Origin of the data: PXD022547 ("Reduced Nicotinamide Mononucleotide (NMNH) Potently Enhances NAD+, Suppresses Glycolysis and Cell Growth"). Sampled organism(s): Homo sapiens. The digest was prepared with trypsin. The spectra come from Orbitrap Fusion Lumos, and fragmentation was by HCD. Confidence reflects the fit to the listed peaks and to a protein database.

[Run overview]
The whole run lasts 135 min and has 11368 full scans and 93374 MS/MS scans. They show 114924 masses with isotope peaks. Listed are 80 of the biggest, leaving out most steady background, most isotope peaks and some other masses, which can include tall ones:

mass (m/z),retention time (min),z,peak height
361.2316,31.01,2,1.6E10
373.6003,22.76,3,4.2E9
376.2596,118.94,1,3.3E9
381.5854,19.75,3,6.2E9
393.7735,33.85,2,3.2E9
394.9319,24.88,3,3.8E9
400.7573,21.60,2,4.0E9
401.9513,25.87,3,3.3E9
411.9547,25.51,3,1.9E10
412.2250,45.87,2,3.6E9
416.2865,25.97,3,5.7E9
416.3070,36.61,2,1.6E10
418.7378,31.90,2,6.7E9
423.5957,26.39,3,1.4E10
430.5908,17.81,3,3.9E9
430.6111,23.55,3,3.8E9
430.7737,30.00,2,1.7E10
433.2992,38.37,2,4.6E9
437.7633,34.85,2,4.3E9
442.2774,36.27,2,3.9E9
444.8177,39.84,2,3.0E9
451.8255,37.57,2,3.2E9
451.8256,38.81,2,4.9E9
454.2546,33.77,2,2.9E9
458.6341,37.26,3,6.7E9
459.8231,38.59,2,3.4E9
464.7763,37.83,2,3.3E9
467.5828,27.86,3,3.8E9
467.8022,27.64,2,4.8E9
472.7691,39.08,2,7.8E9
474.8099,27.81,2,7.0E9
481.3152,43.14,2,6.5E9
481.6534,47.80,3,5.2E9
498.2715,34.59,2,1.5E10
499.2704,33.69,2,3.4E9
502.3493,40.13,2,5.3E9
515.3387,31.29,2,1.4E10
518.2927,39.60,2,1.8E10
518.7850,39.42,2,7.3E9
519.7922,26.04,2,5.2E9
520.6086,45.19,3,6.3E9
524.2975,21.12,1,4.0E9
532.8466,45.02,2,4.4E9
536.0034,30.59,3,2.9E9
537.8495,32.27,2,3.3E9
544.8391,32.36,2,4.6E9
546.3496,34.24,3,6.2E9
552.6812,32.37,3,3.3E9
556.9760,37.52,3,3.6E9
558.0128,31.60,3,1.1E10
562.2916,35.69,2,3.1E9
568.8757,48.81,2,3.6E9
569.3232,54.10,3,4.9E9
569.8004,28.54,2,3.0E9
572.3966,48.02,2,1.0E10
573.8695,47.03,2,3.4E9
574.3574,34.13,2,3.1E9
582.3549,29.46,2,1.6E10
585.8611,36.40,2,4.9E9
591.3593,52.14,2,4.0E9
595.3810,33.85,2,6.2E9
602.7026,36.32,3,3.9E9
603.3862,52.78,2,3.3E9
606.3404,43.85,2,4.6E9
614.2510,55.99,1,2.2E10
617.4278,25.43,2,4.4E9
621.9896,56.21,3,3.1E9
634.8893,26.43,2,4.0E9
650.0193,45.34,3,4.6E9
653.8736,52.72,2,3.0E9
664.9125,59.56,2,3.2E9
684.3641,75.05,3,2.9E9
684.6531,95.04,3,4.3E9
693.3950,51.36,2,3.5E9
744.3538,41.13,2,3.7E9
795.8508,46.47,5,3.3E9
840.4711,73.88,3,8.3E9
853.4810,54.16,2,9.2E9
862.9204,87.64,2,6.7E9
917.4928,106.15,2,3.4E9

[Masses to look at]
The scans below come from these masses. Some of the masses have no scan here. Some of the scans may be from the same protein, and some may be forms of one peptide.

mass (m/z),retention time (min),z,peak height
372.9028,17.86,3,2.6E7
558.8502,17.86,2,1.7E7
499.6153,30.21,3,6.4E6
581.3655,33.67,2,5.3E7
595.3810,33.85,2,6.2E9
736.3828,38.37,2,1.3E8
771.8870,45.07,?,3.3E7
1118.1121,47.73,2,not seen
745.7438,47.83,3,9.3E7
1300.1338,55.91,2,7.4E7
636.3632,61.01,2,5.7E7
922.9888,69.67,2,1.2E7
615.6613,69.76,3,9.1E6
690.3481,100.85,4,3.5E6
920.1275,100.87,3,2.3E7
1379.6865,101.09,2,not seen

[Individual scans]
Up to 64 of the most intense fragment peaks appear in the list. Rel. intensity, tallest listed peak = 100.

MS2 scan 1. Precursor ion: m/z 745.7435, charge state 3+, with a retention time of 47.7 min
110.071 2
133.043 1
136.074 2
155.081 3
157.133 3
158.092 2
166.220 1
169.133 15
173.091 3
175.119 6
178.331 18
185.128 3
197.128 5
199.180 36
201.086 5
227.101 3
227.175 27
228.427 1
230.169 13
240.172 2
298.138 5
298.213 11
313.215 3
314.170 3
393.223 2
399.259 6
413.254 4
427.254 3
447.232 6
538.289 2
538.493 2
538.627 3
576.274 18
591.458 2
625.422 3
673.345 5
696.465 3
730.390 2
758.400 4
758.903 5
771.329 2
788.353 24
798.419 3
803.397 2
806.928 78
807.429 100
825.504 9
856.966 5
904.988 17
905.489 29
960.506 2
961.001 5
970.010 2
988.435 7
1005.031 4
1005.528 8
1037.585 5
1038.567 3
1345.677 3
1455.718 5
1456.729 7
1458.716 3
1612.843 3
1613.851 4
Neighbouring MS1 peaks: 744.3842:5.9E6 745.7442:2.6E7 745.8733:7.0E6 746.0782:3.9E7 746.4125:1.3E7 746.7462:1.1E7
Proposed peptides:
#1 LLAEPVPGIK[TMT6plex]AEPDESNAR 99%
Source protein: Ubiquitin-conjugating enzyme E2 N (UBE2N, P61088) (or a close relative)
Fragment ions: [(155.081, "int. PG"), (157.133, "int. LA-CO"), (158.092, "y1-NH3+"), (169.133, "int. PV-CO"), (173.091, "int. AE-CO"), (175.119, "y1+"), (185.128, "int. LA"), (197.128, "int. PV"), (199.180, "a2+"), (201.086, "int. AE"), (227.101, "int. EP"), (227.175, "b2+"), (230.169, "cleaved tag"), (298.138, "int. AEP"), (298.213, "b3+"), (314.170, "int. LAE"), (399.259, "a4+"), (427.254, "b4+"), (447.232, "y4+"), (576.274, "y5+"), (625.422, "int. PGIK[TMT6plex]"), (673.345, "y10++"), (696.465, "int. PGIK[TMT6plex]A"), (758.400, "y12++"), (758.903, "y12++ isotope"), (771.329, "y7-NH3+"), (788.353, "y7+"), (798.419, "y13-NH3++"), (806.928, "y13++"), (807.429, "y13++ isotope"), (825.504, "int. PGIK[TMT6plex]AE"), (904.988, "y15++"), (905.489, "y15++ isotope"), (960.506, "y16-H2O++"), (961.001, "y16-NH3++"), (988.435, "y9+"), (1005.031, "y17++"), (1005.528, "y17++ isotope"), (1345.677, "y10+"), (1612.843, "y13+"), (1613.851, "y13+ isotope")]

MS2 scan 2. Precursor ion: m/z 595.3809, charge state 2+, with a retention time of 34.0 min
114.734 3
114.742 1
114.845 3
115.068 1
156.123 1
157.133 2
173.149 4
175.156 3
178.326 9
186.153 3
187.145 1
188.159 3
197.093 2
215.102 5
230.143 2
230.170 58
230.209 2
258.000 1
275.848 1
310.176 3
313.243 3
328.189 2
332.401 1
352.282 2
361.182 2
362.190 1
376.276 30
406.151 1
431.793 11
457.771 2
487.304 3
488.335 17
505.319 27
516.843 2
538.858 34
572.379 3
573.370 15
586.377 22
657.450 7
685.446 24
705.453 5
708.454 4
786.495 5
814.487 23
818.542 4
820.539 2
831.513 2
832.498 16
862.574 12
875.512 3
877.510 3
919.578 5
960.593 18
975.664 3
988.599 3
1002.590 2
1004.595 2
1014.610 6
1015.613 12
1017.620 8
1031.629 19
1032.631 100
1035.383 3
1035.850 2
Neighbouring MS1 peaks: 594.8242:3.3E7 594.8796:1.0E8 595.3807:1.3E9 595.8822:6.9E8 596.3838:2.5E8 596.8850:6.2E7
Proposed peptides: no peptide assigned

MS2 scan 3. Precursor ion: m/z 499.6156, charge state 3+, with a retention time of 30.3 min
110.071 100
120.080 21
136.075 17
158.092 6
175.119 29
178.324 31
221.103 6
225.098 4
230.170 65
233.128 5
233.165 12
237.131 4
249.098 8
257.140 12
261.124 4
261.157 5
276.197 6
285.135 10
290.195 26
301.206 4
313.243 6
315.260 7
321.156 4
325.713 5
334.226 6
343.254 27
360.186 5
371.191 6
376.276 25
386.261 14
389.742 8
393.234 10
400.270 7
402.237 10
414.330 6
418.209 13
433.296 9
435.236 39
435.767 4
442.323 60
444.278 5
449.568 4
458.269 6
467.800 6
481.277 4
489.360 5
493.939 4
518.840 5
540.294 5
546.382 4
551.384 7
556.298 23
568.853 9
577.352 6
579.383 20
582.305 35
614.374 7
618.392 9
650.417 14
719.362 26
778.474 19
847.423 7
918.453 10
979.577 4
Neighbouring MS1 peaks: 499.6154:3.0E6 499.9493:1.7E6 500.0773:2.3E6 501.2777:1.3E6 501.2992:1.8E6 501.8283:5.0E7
Proposed peptides:
#1 [TMT6plex]-LVHAQHFPYR 99%
Source protein: Zinc finger protein 574 (ZNF574, Q6ZN55)
Fragment ions: [(110.071, "imm. H"), (120.080, "imm. F"), (136.075, "imm. Y"), (158.092, "y1-NH3+"), (175.119, "y1+"), (230.170, "cleaved tag"), (233.128, "int. PY-CO"), (257.140, "int. HF-CO"), (261.124, "int. PY"), (285.135, "int. HF"), (290.195, "b3++"), (315.260, "a1+"), (321.156, "y2-NH3+"), (325.713, "b4++"), (343.254, "b1+"), (360.186, "y5++"), (389.742, "b5++"), (414.330, "a2+"), (418.209, "y3-NH3+"), (435.236, "y3+"), (442.323, "b2+"), (458.269, "b6++"), (493.939, "precursor-NH3+++"), (551.384, "a3+"), (579.383, "b3+"), (582.305, "y4+"), (650.417, "b4+"), (719.362, "y5+"), (778.474, "b5+"), (847.423, "y6+"), (918.453, "y7+")]

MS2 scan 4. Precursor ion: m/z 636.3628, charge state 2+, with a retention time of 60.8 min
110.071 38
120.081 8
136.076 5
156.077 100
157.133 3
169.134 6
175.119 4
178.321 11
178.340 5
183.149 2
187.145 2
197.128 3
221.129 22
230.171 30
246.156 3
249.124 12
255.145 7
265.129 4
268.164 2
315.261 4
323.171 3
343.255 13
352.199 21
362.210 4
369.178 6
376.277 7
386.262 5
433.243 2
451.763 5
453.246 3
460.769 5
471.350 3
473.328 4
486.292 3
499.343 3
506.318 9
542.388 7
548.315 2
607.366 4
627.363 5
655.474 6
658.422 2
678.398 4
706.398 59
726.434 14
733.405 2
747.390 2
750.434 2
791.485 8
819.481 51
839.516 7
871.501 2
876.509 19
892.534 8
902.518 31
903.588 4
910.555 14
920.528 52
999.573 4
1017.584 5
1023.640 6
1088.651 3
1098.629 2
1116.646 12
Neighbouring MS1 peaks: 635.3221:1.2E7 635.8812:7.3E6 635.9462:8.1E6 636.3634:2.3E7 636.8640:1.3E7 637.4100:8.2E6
Proposed peptides:
#1 [TMT6plex]-LYEALTPVH 99%
Source protein: Cleavage and polyadenylation specificity factor subunit 3 (CPSF3, Q9UKF6)
Fragment ions: [(110.071, "imm. H"), (136.076, "imm. Y"), (156.077, "y1+"), (169.134, "int. PV-CO"), (197.128, "int. PV"), (230.171, "cleaved tag"), (255.145, "y2+"), (315.261, "a1+"), (343.255, "b1+"), (352.199, "y3+"), (453.246, "y4+"), (506.318, "b2+"), (548.315, "y5-H2O+"), (607.366, "a3+"), (627.363, "precursor-H2O++"), (706.398, "b4+"), (791.485, "a5+"), (819.481, "b5+"), (892.534, "a6+"), (902.518, "b6-H2O+"), (920.528, "b6+"), (999.573, "b7-H2O+"), (1017.584, "b7+"), (1088.651, "a8+"), (1116.646, "b8+")]

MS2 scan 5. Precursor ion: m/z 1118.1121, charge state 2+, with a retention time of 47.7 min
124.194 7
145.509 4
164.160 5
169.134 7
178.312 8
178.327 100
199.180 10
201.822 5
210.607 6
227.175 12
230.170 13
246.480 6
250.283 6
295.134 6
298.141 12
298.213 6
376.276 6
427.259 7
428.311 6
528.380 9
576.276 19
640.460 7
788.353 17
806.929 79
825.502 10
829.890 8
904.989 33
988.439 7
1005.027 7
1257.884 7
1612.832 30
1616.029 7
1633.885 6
The same neutral mass as scan 1, at another charge and at about the same time. The peaks in common include scan 1's b4+, y5+, y7+, y9+, y13+, y13++, y15++ and y17++.
Proposed peptides:
#1 LLAEPVPGIK[TMT6plex]AEPDESNAR 90%
Source protein: Ubiquitin-conjugating enzyme E2 N (UBE2N, P61088) (or a close relative)
Fragment ions: [(199.180, "a2+"), (227.175, "b2+"), (230.170, "cleaved tag"), (298.141, "int. AEP"), (298.213, "b3+"), (427.259, "b4+"), (576.276, "y5+"), (788.353, "y7+"), (806.929, "y13++"), (825.502, "int. PGIK[TMT6plex]AE"), (904.989, "y15++"), (988.439, "y9+"), (1005.027, "y17++"), (1612.832, "y13+")]

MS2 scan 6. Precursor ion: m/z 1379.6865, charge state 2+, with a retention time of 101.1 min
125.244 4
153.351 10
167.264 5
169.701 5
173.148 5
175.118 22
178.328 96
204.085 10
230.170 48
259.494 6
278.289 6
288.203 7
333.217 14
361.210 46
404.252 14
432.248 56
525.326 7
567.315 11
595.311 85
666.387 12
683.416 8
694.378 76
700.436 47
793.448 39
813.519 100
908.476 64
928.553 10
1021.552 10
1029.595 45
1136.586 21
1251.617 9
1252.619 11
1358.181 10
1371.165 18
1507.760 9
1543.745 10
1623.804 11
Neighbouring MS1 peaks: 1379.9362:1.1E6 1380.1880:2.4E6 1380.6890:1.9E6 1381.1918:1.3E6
Proposed peptides:
#1 [TMT6plex]-MAYVVDLDDEYADTDIPTTLIR 99%
Source protein: Protein Red (IK, Q13123)
Fragment ions: [(175.118, "y1+"), (230.170, "cleaved tag"), (288.203, "y2+"), (333.217, "a1+"), (361.210, "b1+"), (404.252, "a2+"), (432.248, "b2+"), (567.315, "a3+"), (595.311, "b3+"), (666.387, "a4+"), (694.378, "b4+"), (700.436, "y6+"), (793.448, "b5+"), (813.519, "y7+"), (908.476, "b6+"), (928.553, "y8+"), (1021.552, "b7+"), (1029.595, "y9+"), (1136.586, "b8+"), (1251.617, "b9+"), (1252.619, "b9+ isotope"), (1371.165, "precursor-NH3++"), (1507.760, "y13+")]

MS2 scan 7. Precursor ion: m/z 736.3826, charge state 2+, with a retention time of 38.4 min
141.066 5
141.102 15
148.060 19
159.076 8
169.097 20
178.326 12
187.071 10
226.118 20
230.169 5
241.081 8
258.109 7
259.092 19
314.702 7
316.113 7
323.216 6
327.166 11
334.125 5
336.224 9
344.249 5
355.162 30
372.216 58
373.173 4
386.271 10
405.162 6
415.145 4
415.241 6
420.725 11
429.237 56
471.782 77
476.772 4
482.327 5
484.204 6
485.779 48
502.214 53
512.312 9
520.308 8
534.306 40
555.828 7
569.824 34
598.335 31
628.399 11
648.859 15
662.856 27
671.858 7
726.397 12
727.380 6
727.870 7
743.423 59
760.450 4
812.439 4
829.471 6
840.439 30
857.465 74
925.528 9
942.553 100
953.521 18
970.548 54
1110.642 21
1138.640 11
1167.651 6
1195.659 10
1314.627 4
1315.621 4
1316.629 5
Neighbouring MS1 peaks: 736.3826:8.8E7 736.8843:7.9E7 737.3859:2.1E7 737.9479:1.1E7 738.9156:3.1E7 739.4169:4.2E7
Proposed peptides:
#1 [TMT6plex]-RIEDNLPAGEE 99%
Source protein: Trafficking protein particle complex subunit 3 (TRAPPC3, O43617)
Fragment ions: [(141.102, "int. PA-CO"), (148.060, "y1+"), (159.076, "int. GE-CO"), (169.097, "int. PA"), (187.071, "int. GE"), (226.118, "int. PAG"), (230.169, "cleaved tag"), (258.109, "int. AGE"), (259.092, "y2-H2O+"), (316.113, "y3-H2O+"), (334.125, "y3+"), (355.162, "int. PAGE"), (386.271, "b1+"), (405.162, "y4+"), (420.725, "b5-NH3++"), (429.237, "b5++"), (476.772, "b6-H2O++"), (482.327, "b2-NH3+"), (484.204, "y5-H2O+"), (485.779, "b6++"), (502.214, "y5+"), (534.306, "b7++"), (569.824, "b8++"), (598.335, "b9++"), (628.399, "b3+"), (662.856, "b10++"), (726.397, "b4-NH3+"), (727.380, "precursor-H2O++"), (727.870, "precursor-NH3++"), (743.423, "b4+"), (829.471, "a5+"), (840.439, "b5-NH3+"), (857.465, "b5+"), (942.553, "a6+"), (953.521, "b6-NH3+"), (970.548, "b6+"), (1110.642, "a8+"), (1138.640, "b8+"), (1195.659, "b9+")]

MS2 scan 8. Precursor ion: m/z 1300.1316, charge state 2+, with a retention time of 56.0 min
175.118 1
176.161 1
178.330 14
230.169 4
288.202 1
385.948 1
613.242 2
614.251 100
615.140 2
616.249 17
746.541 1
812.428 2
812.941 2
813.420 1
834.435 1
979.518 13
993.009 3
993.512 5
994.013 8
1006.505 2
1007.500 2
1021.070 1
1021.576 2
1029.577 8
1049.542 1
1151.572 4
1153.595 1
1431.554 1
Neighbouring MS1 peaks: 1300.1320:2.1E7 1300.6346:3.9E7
Proposed peptides:
#1 [TMT6plex]-FLFETDFSDDPMLPSPDQLR 60%
#2 anything else 40%
Source protein: 1-phosphatidylinositol 4,5-bisphosphate phosphodiesterase epsilon-1 (PLCE1, Q9P212), if the peptide is right
Fragment ions: [(175.118, "y1+"), (230.169, "cleaved tag"), (288.202, "y2+"), (812.428, "y7+"), (1153.595, "y10+")]

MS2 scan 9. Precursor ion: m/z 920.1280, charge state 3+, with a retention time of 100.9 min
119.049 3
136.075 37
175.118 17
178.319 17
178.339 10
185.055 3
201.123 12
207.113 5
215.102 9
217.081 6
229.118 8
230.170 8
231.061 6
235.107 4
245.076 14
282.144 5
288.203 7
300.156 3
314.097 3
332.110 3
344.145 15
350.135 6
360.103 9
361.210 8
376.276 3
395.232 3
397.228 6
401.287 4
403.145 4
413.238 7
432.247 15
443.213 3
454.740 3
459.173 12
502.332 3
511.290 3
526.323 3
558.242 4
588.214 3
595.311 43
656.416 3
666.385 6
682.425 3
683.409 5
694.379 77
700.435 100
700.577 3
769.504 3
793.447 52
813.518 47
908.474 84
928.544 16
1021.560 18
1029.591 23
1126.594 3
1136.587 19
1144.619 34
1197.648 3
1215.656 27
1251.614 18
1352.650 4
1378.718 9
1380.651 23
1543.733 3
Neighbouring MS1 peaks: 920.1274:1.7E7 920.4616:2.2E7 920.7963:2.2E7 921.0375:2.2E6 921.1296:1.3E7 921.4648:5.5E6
The same neutral mass as scan 6, in a different charge state and at about the same time. Shared peaks include that scan's b8+, b9+, y1+, y2+, y6+, y7+, y8+ and y9+.
Proposed peptides:
#1 [TMT6plex]-MAYVVDLDDEYADTDIPTTLIR 99%
Source protein: Protein Red (IK, Q13123)
Fragment ions: [(136.075, "imm. Y"), (175.118, "y1+"), (201.123, "int. DL-CO"), (207.113, "int. AY-CO"), (215.102, "int. VD"), (217.081, "int. DT"), (229.118, "int. DL"), (230.170, "cleaved tag"), (231.061, "int. DD"), (235.107, "int. AY"), (245.076, "int. DE"), (282.144, "int. PTT-H2O"), (288.203, "y2+"), (300.156, "int. PTT"), (314.097, "int. DTD-H2O"), (332.110, "int. DTD"), (344.145, "int. DLD"), (350.135, "int. YAD"), (360.103, "int. DDE"), (361.210, "b1+"), (401.287, "y3+"), (403.145, "int. ADTD"), (413.238, "int. IPTT"), (432.247, "b2+"), (443.213, "int. VDLD"), (459.173, "int. DLDD"), (502.332, "y4+"), (526.323, "int. PTTLI"), (595.311, "b3+"), (666.385, "a4+"), (682.425, "y6-H2O+"), (683.409, "y6-NH3+"), (694.379, "b4+"), (700.435, "y6+"), (793.447, "b5+"), (813.518, "y7+"), (908.474, "b6+"), (928.544, "y8+"), (1021.560, "b7+"), (1029.591, "y9+"), (1136.587, "b8+"), (1144.619, "y10+"), (1197.648, "y11-H2O+"), (1215.656, "y11+"), (1251.614, "b9+"), (1378.718, "y12+"), (1380.651, "b10+")]

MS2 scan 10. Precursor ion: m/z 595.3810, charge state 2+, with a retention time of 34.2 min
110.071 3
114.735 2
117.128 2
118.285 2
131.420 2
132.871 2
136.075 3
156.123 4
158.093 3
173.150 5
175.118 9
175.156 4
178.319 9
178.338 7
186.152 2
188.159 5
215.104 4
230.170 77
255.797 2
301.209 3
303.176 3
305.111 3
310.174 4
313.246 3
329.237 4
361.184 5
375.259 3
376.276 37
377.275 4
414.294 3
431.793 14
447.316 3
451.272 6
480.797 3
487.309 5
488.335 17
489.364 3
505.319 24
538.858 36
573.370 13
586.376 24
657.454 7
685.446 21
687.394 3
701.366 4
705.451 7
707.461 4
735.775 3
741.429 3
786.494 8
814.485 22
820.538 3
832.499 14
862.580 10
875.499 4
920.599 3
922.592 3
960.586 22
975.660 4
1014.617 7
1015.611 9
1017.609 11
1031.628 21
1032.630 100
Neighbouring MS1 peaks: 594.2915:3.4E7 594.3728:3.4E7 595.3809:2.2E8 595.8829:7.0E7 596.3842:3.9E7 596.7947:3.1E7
Proposed peptides:
#1 [TMT6plex]-VGTVVEK[TMT6plex] 45%
#2 anything else 55%
Source protein: Bis(5'-adenosyl)-triphosphatase (FHIT, P49789), if the peptide is right
Fragment ions: [(230.170, "cleaved tag"), (329.237, "b1+"), (376.276, "y1+"), (487.309, "b3+"), (505.319, "y2+"), (586.376, "b4+"), (657.454, "a5+"), (685.446, "b5+"), (786.494, "y5-H2O+"), (814.485, "b6+")]

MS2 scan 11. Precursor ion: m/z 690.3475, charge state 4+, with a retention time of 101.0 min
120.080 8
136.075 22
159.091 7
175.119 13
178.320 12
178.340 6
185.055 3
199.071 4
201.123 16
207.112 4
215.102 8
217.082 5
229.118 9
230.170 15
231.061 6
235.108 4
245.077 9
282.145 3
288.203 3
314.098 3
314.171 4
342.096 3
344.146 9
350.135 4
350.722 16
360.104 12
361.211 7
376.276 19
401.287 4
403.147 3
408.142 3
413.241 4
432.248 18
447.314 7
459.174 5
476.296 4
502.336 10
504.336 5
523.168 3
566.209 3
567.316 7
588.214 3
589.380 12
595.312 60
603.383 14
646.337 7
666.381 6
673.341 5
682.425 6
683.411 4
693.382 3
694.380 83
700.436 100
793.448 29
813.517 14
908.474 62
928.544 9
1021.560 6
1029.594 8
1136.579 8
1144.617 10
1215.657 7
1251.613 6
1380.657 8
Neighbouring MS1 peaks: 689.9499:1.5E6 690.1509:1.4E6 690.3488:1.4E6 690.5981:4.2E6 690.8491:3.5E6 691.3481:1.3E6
The same neutral mass as scan 9, at another charge and at about the same time. Recurring here: scan 9's y3+, y4+, y6+, y7+, y8+, y9+, y10+ and y11+.
Proposed peptides:
#1 [TMT6plex]-MAYVVDLDDEYADTDIPTTLIR 99%
Source protein: Protein Red (IK, Q13123)
Fragment ions: [(136.075, "imm. Y"), (175.119, "y1+"), (199.071, "int. DT-H2O"), (201.123, "int. DL-CO"), (207.112, "int. AY-CO"), (215.102, "int. VD"), (217.082, "int. DT"), (229.118, "int. DL"), (230.170, "cleaved tag"), (231.061, "int. DD"), (235.108, "int. AY"), (245.077, "int. DE"), (288.203, "y2+"), (314.171, "int. VVD"), (342.096, "int. DDE-H2O"), (344.146, "int. DLD"), (350.135, "int. YAD"), (350.722, "y6++"), (360.104, "int. DDE"), (361.211, "b1+"), (401.287, "y3+"), (403.147, "int. ADTD"), (408.142, "int. DEY"), (413.241, "int. IPTT"), (432.248, "b2+"), (459.174, "int. DLDD"), (502.336, "y4+"), (523.168, "int. DDEY"), (567.316, "a3+"), (595.312, "b3+"), (603.383, "y5+"), (666.381, "a4+"), (682.425, "y6-H2O+"), (683.411, "y6-NH3+"), (694.380, "b4+"), (700.436, "y6+"), (793.448, "b5+"), (813.517, "y7+"), (908.474, "b6+"), (928.544, "y8+"), (1021.560, "b7+"), (1029.594, "y9+"), (1136.579, "b8+"), (1144.617, "y10+"), (1215.657, "y11+"), (1251.613, "b9+"), (1380.657, "b10+")]

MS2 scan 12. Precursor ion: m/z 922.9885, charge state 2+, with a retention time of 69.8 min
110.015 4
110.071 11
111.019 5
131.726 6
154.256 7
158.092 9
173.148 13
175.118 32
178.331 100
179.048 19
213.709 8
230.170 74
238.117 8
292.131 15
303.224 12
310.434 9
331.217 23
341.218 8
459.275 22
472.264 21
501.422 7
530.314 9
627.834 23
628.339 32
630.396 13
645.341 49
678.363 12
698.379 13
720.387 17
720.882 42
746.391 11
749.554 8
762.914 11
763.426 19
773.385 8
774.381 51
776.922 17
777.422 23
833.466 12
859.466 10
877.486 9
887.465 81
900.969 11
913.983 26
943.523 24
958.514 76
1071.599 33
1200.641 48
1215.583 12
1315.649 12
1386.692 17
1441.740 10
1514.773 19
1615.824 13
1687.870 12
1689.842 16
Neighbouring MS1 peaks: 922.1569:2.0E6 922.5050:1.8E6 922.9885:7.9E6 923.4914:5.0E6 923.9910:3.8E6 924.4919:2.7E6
Proposed peptides:
#1 [TMT6plex]-TQADELPAC[Carbamidomethyl]LLSAAR 99%
Source protein: Serine/threonine-protein kinase A-Raf (ARAF, P10398)
Fragment ions: [(158.092, "y1-NH3+"), (175.118, "y1+"), (230.170, "cleaved tag"), (303.224, "a1+"), (331.217, "b1+"), (459.275, "b2+"), (530.314, "b3+"), (630.396, "y6+"), (645.341, "b4+"), (746.391, "a5+"), (773.385, "y7-NH3+"), (774.381, "b5+"), (859.466, "a6+"), (887.465, "b6+"), (913.983, "precursor-H2O++"), (958.514, "y9+"), (1071.599, "y10+"), (1200.641, "y11+"), (1215.583, "b9+"), (1315.649, "y12+"), (1386.692, "y13+"), (1441.740, "b11+"), (1514.773, "y14+")]

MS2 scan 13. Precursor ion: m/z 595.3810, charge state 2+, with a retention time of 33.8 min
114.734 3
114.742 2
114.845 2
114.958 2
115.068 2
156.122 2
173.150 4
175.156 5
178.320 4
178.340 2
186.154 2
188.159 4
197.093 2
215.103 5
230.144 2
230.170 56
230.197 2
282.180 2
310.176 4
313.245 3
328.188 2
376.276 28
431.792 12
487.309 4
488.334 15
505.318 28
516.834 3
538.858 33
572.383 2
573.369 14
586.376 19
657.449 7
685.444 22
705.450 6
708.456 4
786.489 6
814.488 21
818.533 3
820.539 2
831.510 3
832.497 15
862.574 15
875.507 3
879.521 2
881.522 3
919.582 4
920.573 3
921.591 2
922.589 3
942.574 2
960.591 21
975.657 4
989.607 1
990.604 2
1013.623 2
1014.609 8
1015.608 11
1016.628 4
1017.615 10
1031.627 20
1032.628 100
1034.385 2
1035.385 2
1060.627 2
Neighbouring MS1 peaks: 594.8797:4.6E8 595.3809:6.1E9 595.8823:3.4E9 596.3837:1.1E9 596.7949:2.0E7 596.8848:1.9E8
Proposed peptides: unassigned

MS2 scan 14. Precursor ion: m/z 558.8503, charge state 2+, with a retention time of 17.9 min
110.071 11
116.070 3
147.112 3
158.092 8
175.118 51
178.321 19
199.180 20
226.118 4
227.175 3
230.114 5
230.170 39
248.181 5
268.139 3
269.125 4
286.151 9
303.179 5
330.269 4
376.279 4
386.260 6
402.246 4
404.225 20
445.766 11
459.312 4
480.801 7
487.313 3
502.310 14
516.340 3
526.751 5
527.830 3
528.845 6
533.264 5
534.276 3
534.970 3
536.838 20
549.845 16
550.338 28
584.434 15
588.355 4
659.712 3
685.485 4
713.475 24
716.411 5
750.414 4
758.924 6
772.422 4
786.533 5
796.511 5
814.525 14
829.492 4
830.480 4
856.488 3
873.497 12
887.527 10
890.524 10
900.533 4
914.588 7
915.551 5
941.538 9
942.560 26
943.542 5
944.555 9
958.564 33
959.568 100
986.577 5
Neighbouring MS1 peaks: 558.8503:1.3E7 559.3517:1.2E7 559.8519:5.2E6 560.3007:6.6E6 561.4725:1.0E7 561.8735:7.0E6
Proposed peptides:
#1 IIK[TMT6plex]ETQR 99%
Source protein: Ubiquitin-conjugating enzyme E2 N (UBE2N, P61088) (or a close relative)
Fragment ions: [(158.092, "y1-NH3+"), (175.118, "y1+"), (199.180, "a2+"), (227.175, "b2+"), (230.170, "cleaved tag"), (286.151, "y2-NH3+"), (303.179, "y2+"), (404.225, "y3+"), (445.766, "y5++"), (502.310, "y6++"), (533.264, "y4+"), (549.845, "precursor-H2O++"), (550.338, "precursor-NH3++"), (584.434, "b3+"), (588.355, "int. K[TMT6plex]ET"), (685.485, "a4+"), (713.475, "b4+"), (716.411, "int. K[TMT6plex]ETQ"), (786.533, "a5+"), (796.511, "b5-H2O+"), (814.525, "b5+"), (873.497, "y5-NH3+"), (890.524, "y5+"), (986.577, "y6-NH3+")]

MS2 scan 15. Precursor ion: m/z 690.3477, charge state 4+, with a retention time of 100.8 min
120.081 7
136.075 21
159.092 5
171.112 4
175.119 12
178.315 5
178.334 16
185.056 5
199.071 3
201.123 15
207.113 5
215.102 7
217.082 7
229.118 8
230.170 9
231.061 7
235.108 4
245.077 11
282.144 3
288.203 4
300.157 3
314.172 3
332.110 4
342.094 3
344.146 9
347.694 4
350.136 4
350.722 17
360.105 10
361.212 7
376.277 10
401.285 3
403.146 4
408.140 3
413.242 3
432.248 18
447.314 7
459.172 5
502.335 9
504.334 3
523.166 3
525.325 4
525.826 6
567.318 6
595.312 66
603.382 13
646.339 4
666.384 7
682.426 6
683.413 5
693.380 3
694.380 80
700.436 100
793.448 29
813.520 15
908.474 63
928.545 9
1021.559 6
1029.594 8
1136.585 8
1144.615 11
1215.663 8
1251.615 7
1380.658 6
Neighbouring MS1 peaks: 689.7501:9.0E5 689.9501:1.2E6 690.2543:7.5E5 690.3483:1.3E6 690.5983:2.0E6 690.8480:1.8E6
Same neutral mass as scan 9, at another charge and at about the same time. Shared peaks include scan 9's y3+, y4+, y6+, y7+, y8+, y9+, y10+ and y11+.
Proposed peptides:
#1 [TMT6plex]-MAYVVDLDDEYADTDIPTTLIR 99%
Source protein: Protein Red (IK, Q13123)
Fragment ions: [(136.075, "imm. Y"), (175.119, "y1+"), (199.071, "int. DT-H2O"), (201.123, "int. DL-CO"), (207.113, "int. AY-CO"), (215.102, "int. VD"), (217.082, "int. DT"), (229.118, "int. DL"), (230.170, "cleaved tag"), (231.061, "int. DD"), (235.108, "int. AY"), (245.077, "int. DE"), (282.144, "int. PTT-H2O"), (288.203, "y2+"), (300.157, "int. PTT"), (314.172, "int. VVD"), (332.110, "int. DTD"), (342.094, "int. DDE-H2O"), (344.146, "int. DLD"), (350.136, "int. YAD"), (350.722, "y6++"), (360.105, "int. DDE"), (361.212, "b1+"), (401.285, "y3+"), (403.146, "int. ADTD"), (408.140, "int. DEY"), (413.242, "int. IPTT"), (432.248, "b2+"), (459.172, "int. DLDD"), (502.335, "y4+"), (523.166, "int. DDEY"), (567.318, "a3+"), (595.312, "b3+"), (603.382, "y5+"), (666.384, "a4+"), (682.426, "y6-H2O+"), (683.413, "y6-NH3+"), (694.380, "b4+"), (700.436, "y6+"), (793.448, "b5+"), (813.520, "y7+"), (908.474, "b6+"), (928.545, "y8+"), (1021.559, "b7+"), (1029.594, "y9+"), (1136.585, "b8+"), (1144.615, "y10+"), (1215.663, "y11+"), (1251.615, "b9+"), (1380.658, "b10+")]

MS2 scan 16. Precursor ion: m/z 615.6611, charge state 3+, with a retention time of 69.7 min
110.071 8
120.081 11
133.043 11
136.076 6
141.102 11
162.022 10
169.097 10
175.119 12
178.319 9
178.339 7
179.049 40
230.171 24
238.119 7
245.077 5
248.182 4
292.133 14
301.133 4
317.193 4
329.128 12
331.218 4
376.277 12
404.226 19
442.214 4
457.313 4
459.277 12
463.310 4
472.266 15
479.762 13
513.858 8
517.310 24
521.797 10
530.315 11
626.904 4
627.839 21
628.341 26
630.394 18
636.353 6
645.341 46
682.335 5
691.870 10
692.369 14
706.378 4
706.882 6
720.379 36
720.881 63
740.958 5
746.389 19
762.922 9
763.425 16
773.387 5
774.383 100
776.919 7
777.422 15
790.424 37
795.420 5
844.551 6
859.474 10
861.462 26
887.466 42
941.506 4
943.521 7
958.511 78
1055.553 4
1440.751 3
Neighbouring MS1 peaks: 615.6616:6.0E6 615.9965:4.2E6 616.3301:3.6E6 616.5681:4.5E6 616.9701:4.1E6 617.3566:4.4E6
The same neutral mass as scan 12, at another charge and at about the same time. Recurring here: that scan's b2+, b3+, b4+, b5+, b6+, y1+, y6+ and y9+.
Proposed peptides:
#1 [TMT6plex]-TQADELPAC[Carbamidomethyl]LLSAAR 99%
Source protein: Serine/threonine-protein kinase A-Raf (ARAF, P10398)
Fragment ions: [(133.043, "imm. C(cam)"), (141.102, "int. PA-CO"), (169.097, "int. PA"), (175.119, "y1+"), (230.171, "cleaved tag"), (245.077, "int. DE"), (317.193, "y3+"), (329.128, "int. PAC[Carbamidomethyl]"), (331.218, "b1+"), (404.226, "y4+"), (442.214, "int. LPAC[Carbamidomethyl]"), (459.277, "b2+"), (479.762, "y9++"), (517.310, "y5+"), (530.315, "b3+"), (630.394, "y6+"), (645.341, "b4+"), (746.389, "a5+"), (774.383, "b5+"), (790.424, "y7+"), (859.474, "a6+"), (861.462, "y8+"), (887.466, "b6+"), (958.511, "y9+"), (1055.553, "b8+")]

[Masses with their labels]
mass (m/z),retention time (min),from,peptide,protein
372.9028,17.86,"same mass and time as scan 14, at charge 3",IIK[TMT6plex]ETQR,UBE2N (or a close relative)
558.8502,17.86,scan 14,IIK[TMT6plex]ETQR,UBE2N (or a close relative)
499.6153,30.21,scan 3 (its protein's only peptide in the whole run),[TMT6plex]-LVHAQHFPYR,ZNF574 (rests on one peptide)
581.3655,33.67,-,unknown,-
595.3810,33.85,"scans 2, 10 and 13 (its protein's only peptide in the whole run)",[TMT6plex]-VGTVVEK[TMT6plex] (only a guess),"FHIT, if the peptide is right (rests on one peptide)"
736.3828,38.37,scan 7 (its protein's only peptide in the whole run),[TMT6plex]-RIEDNLPAGEE,TRAPPC3 (rests on one peptide)
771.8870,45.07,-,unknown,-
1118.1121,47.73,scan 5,LLAEPVPGIK[TMT6plex]AEPDESNAR,UBE2N (or a close relative)
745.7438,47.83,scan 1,LLAEPVPGIK[TMT6plex]AEPDESNAR,UBE2N (or a close relative)
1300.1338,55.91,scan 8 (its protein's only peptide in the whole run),[TMT6plex]-FLFETDFSDDPMLPSPDQLR (uncertain),"PLCE1, if the peptide is right (rests on one peptide)"
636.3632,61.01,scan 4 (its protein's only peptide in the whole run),[TMT6plex]-LYEALTPVH,CPSF3 (rests on one peptide)
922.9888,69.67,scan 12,[TMT6plex]-TQADELPAC[Carbamidomethyl]LLSAAR,ARAF
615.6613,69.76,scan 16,[TMT6plex]-TQADELPAC[Carbamidomethyl]LLSAAR,ARAF
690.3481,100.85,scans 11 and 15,[TMT6plex]-MAYVVDLDDEYADTDIPTTLIR,IK
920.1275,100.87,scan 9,[TMT6plex]-MAYVVDLDDEYADTDIPTTLIR,IK
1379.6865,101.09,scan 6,[TMT6plex]-MAYVVDLDDEYADTDIPTTLIR,IK

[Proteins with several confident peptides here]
- Scans 1, 5 and 14: 2 peptides of Ubiquitin-conjugating enzyme E2 N (UBE2N, P61088). These scans cover residues 8-33 of its 152 residues. Each could also come from a close relative.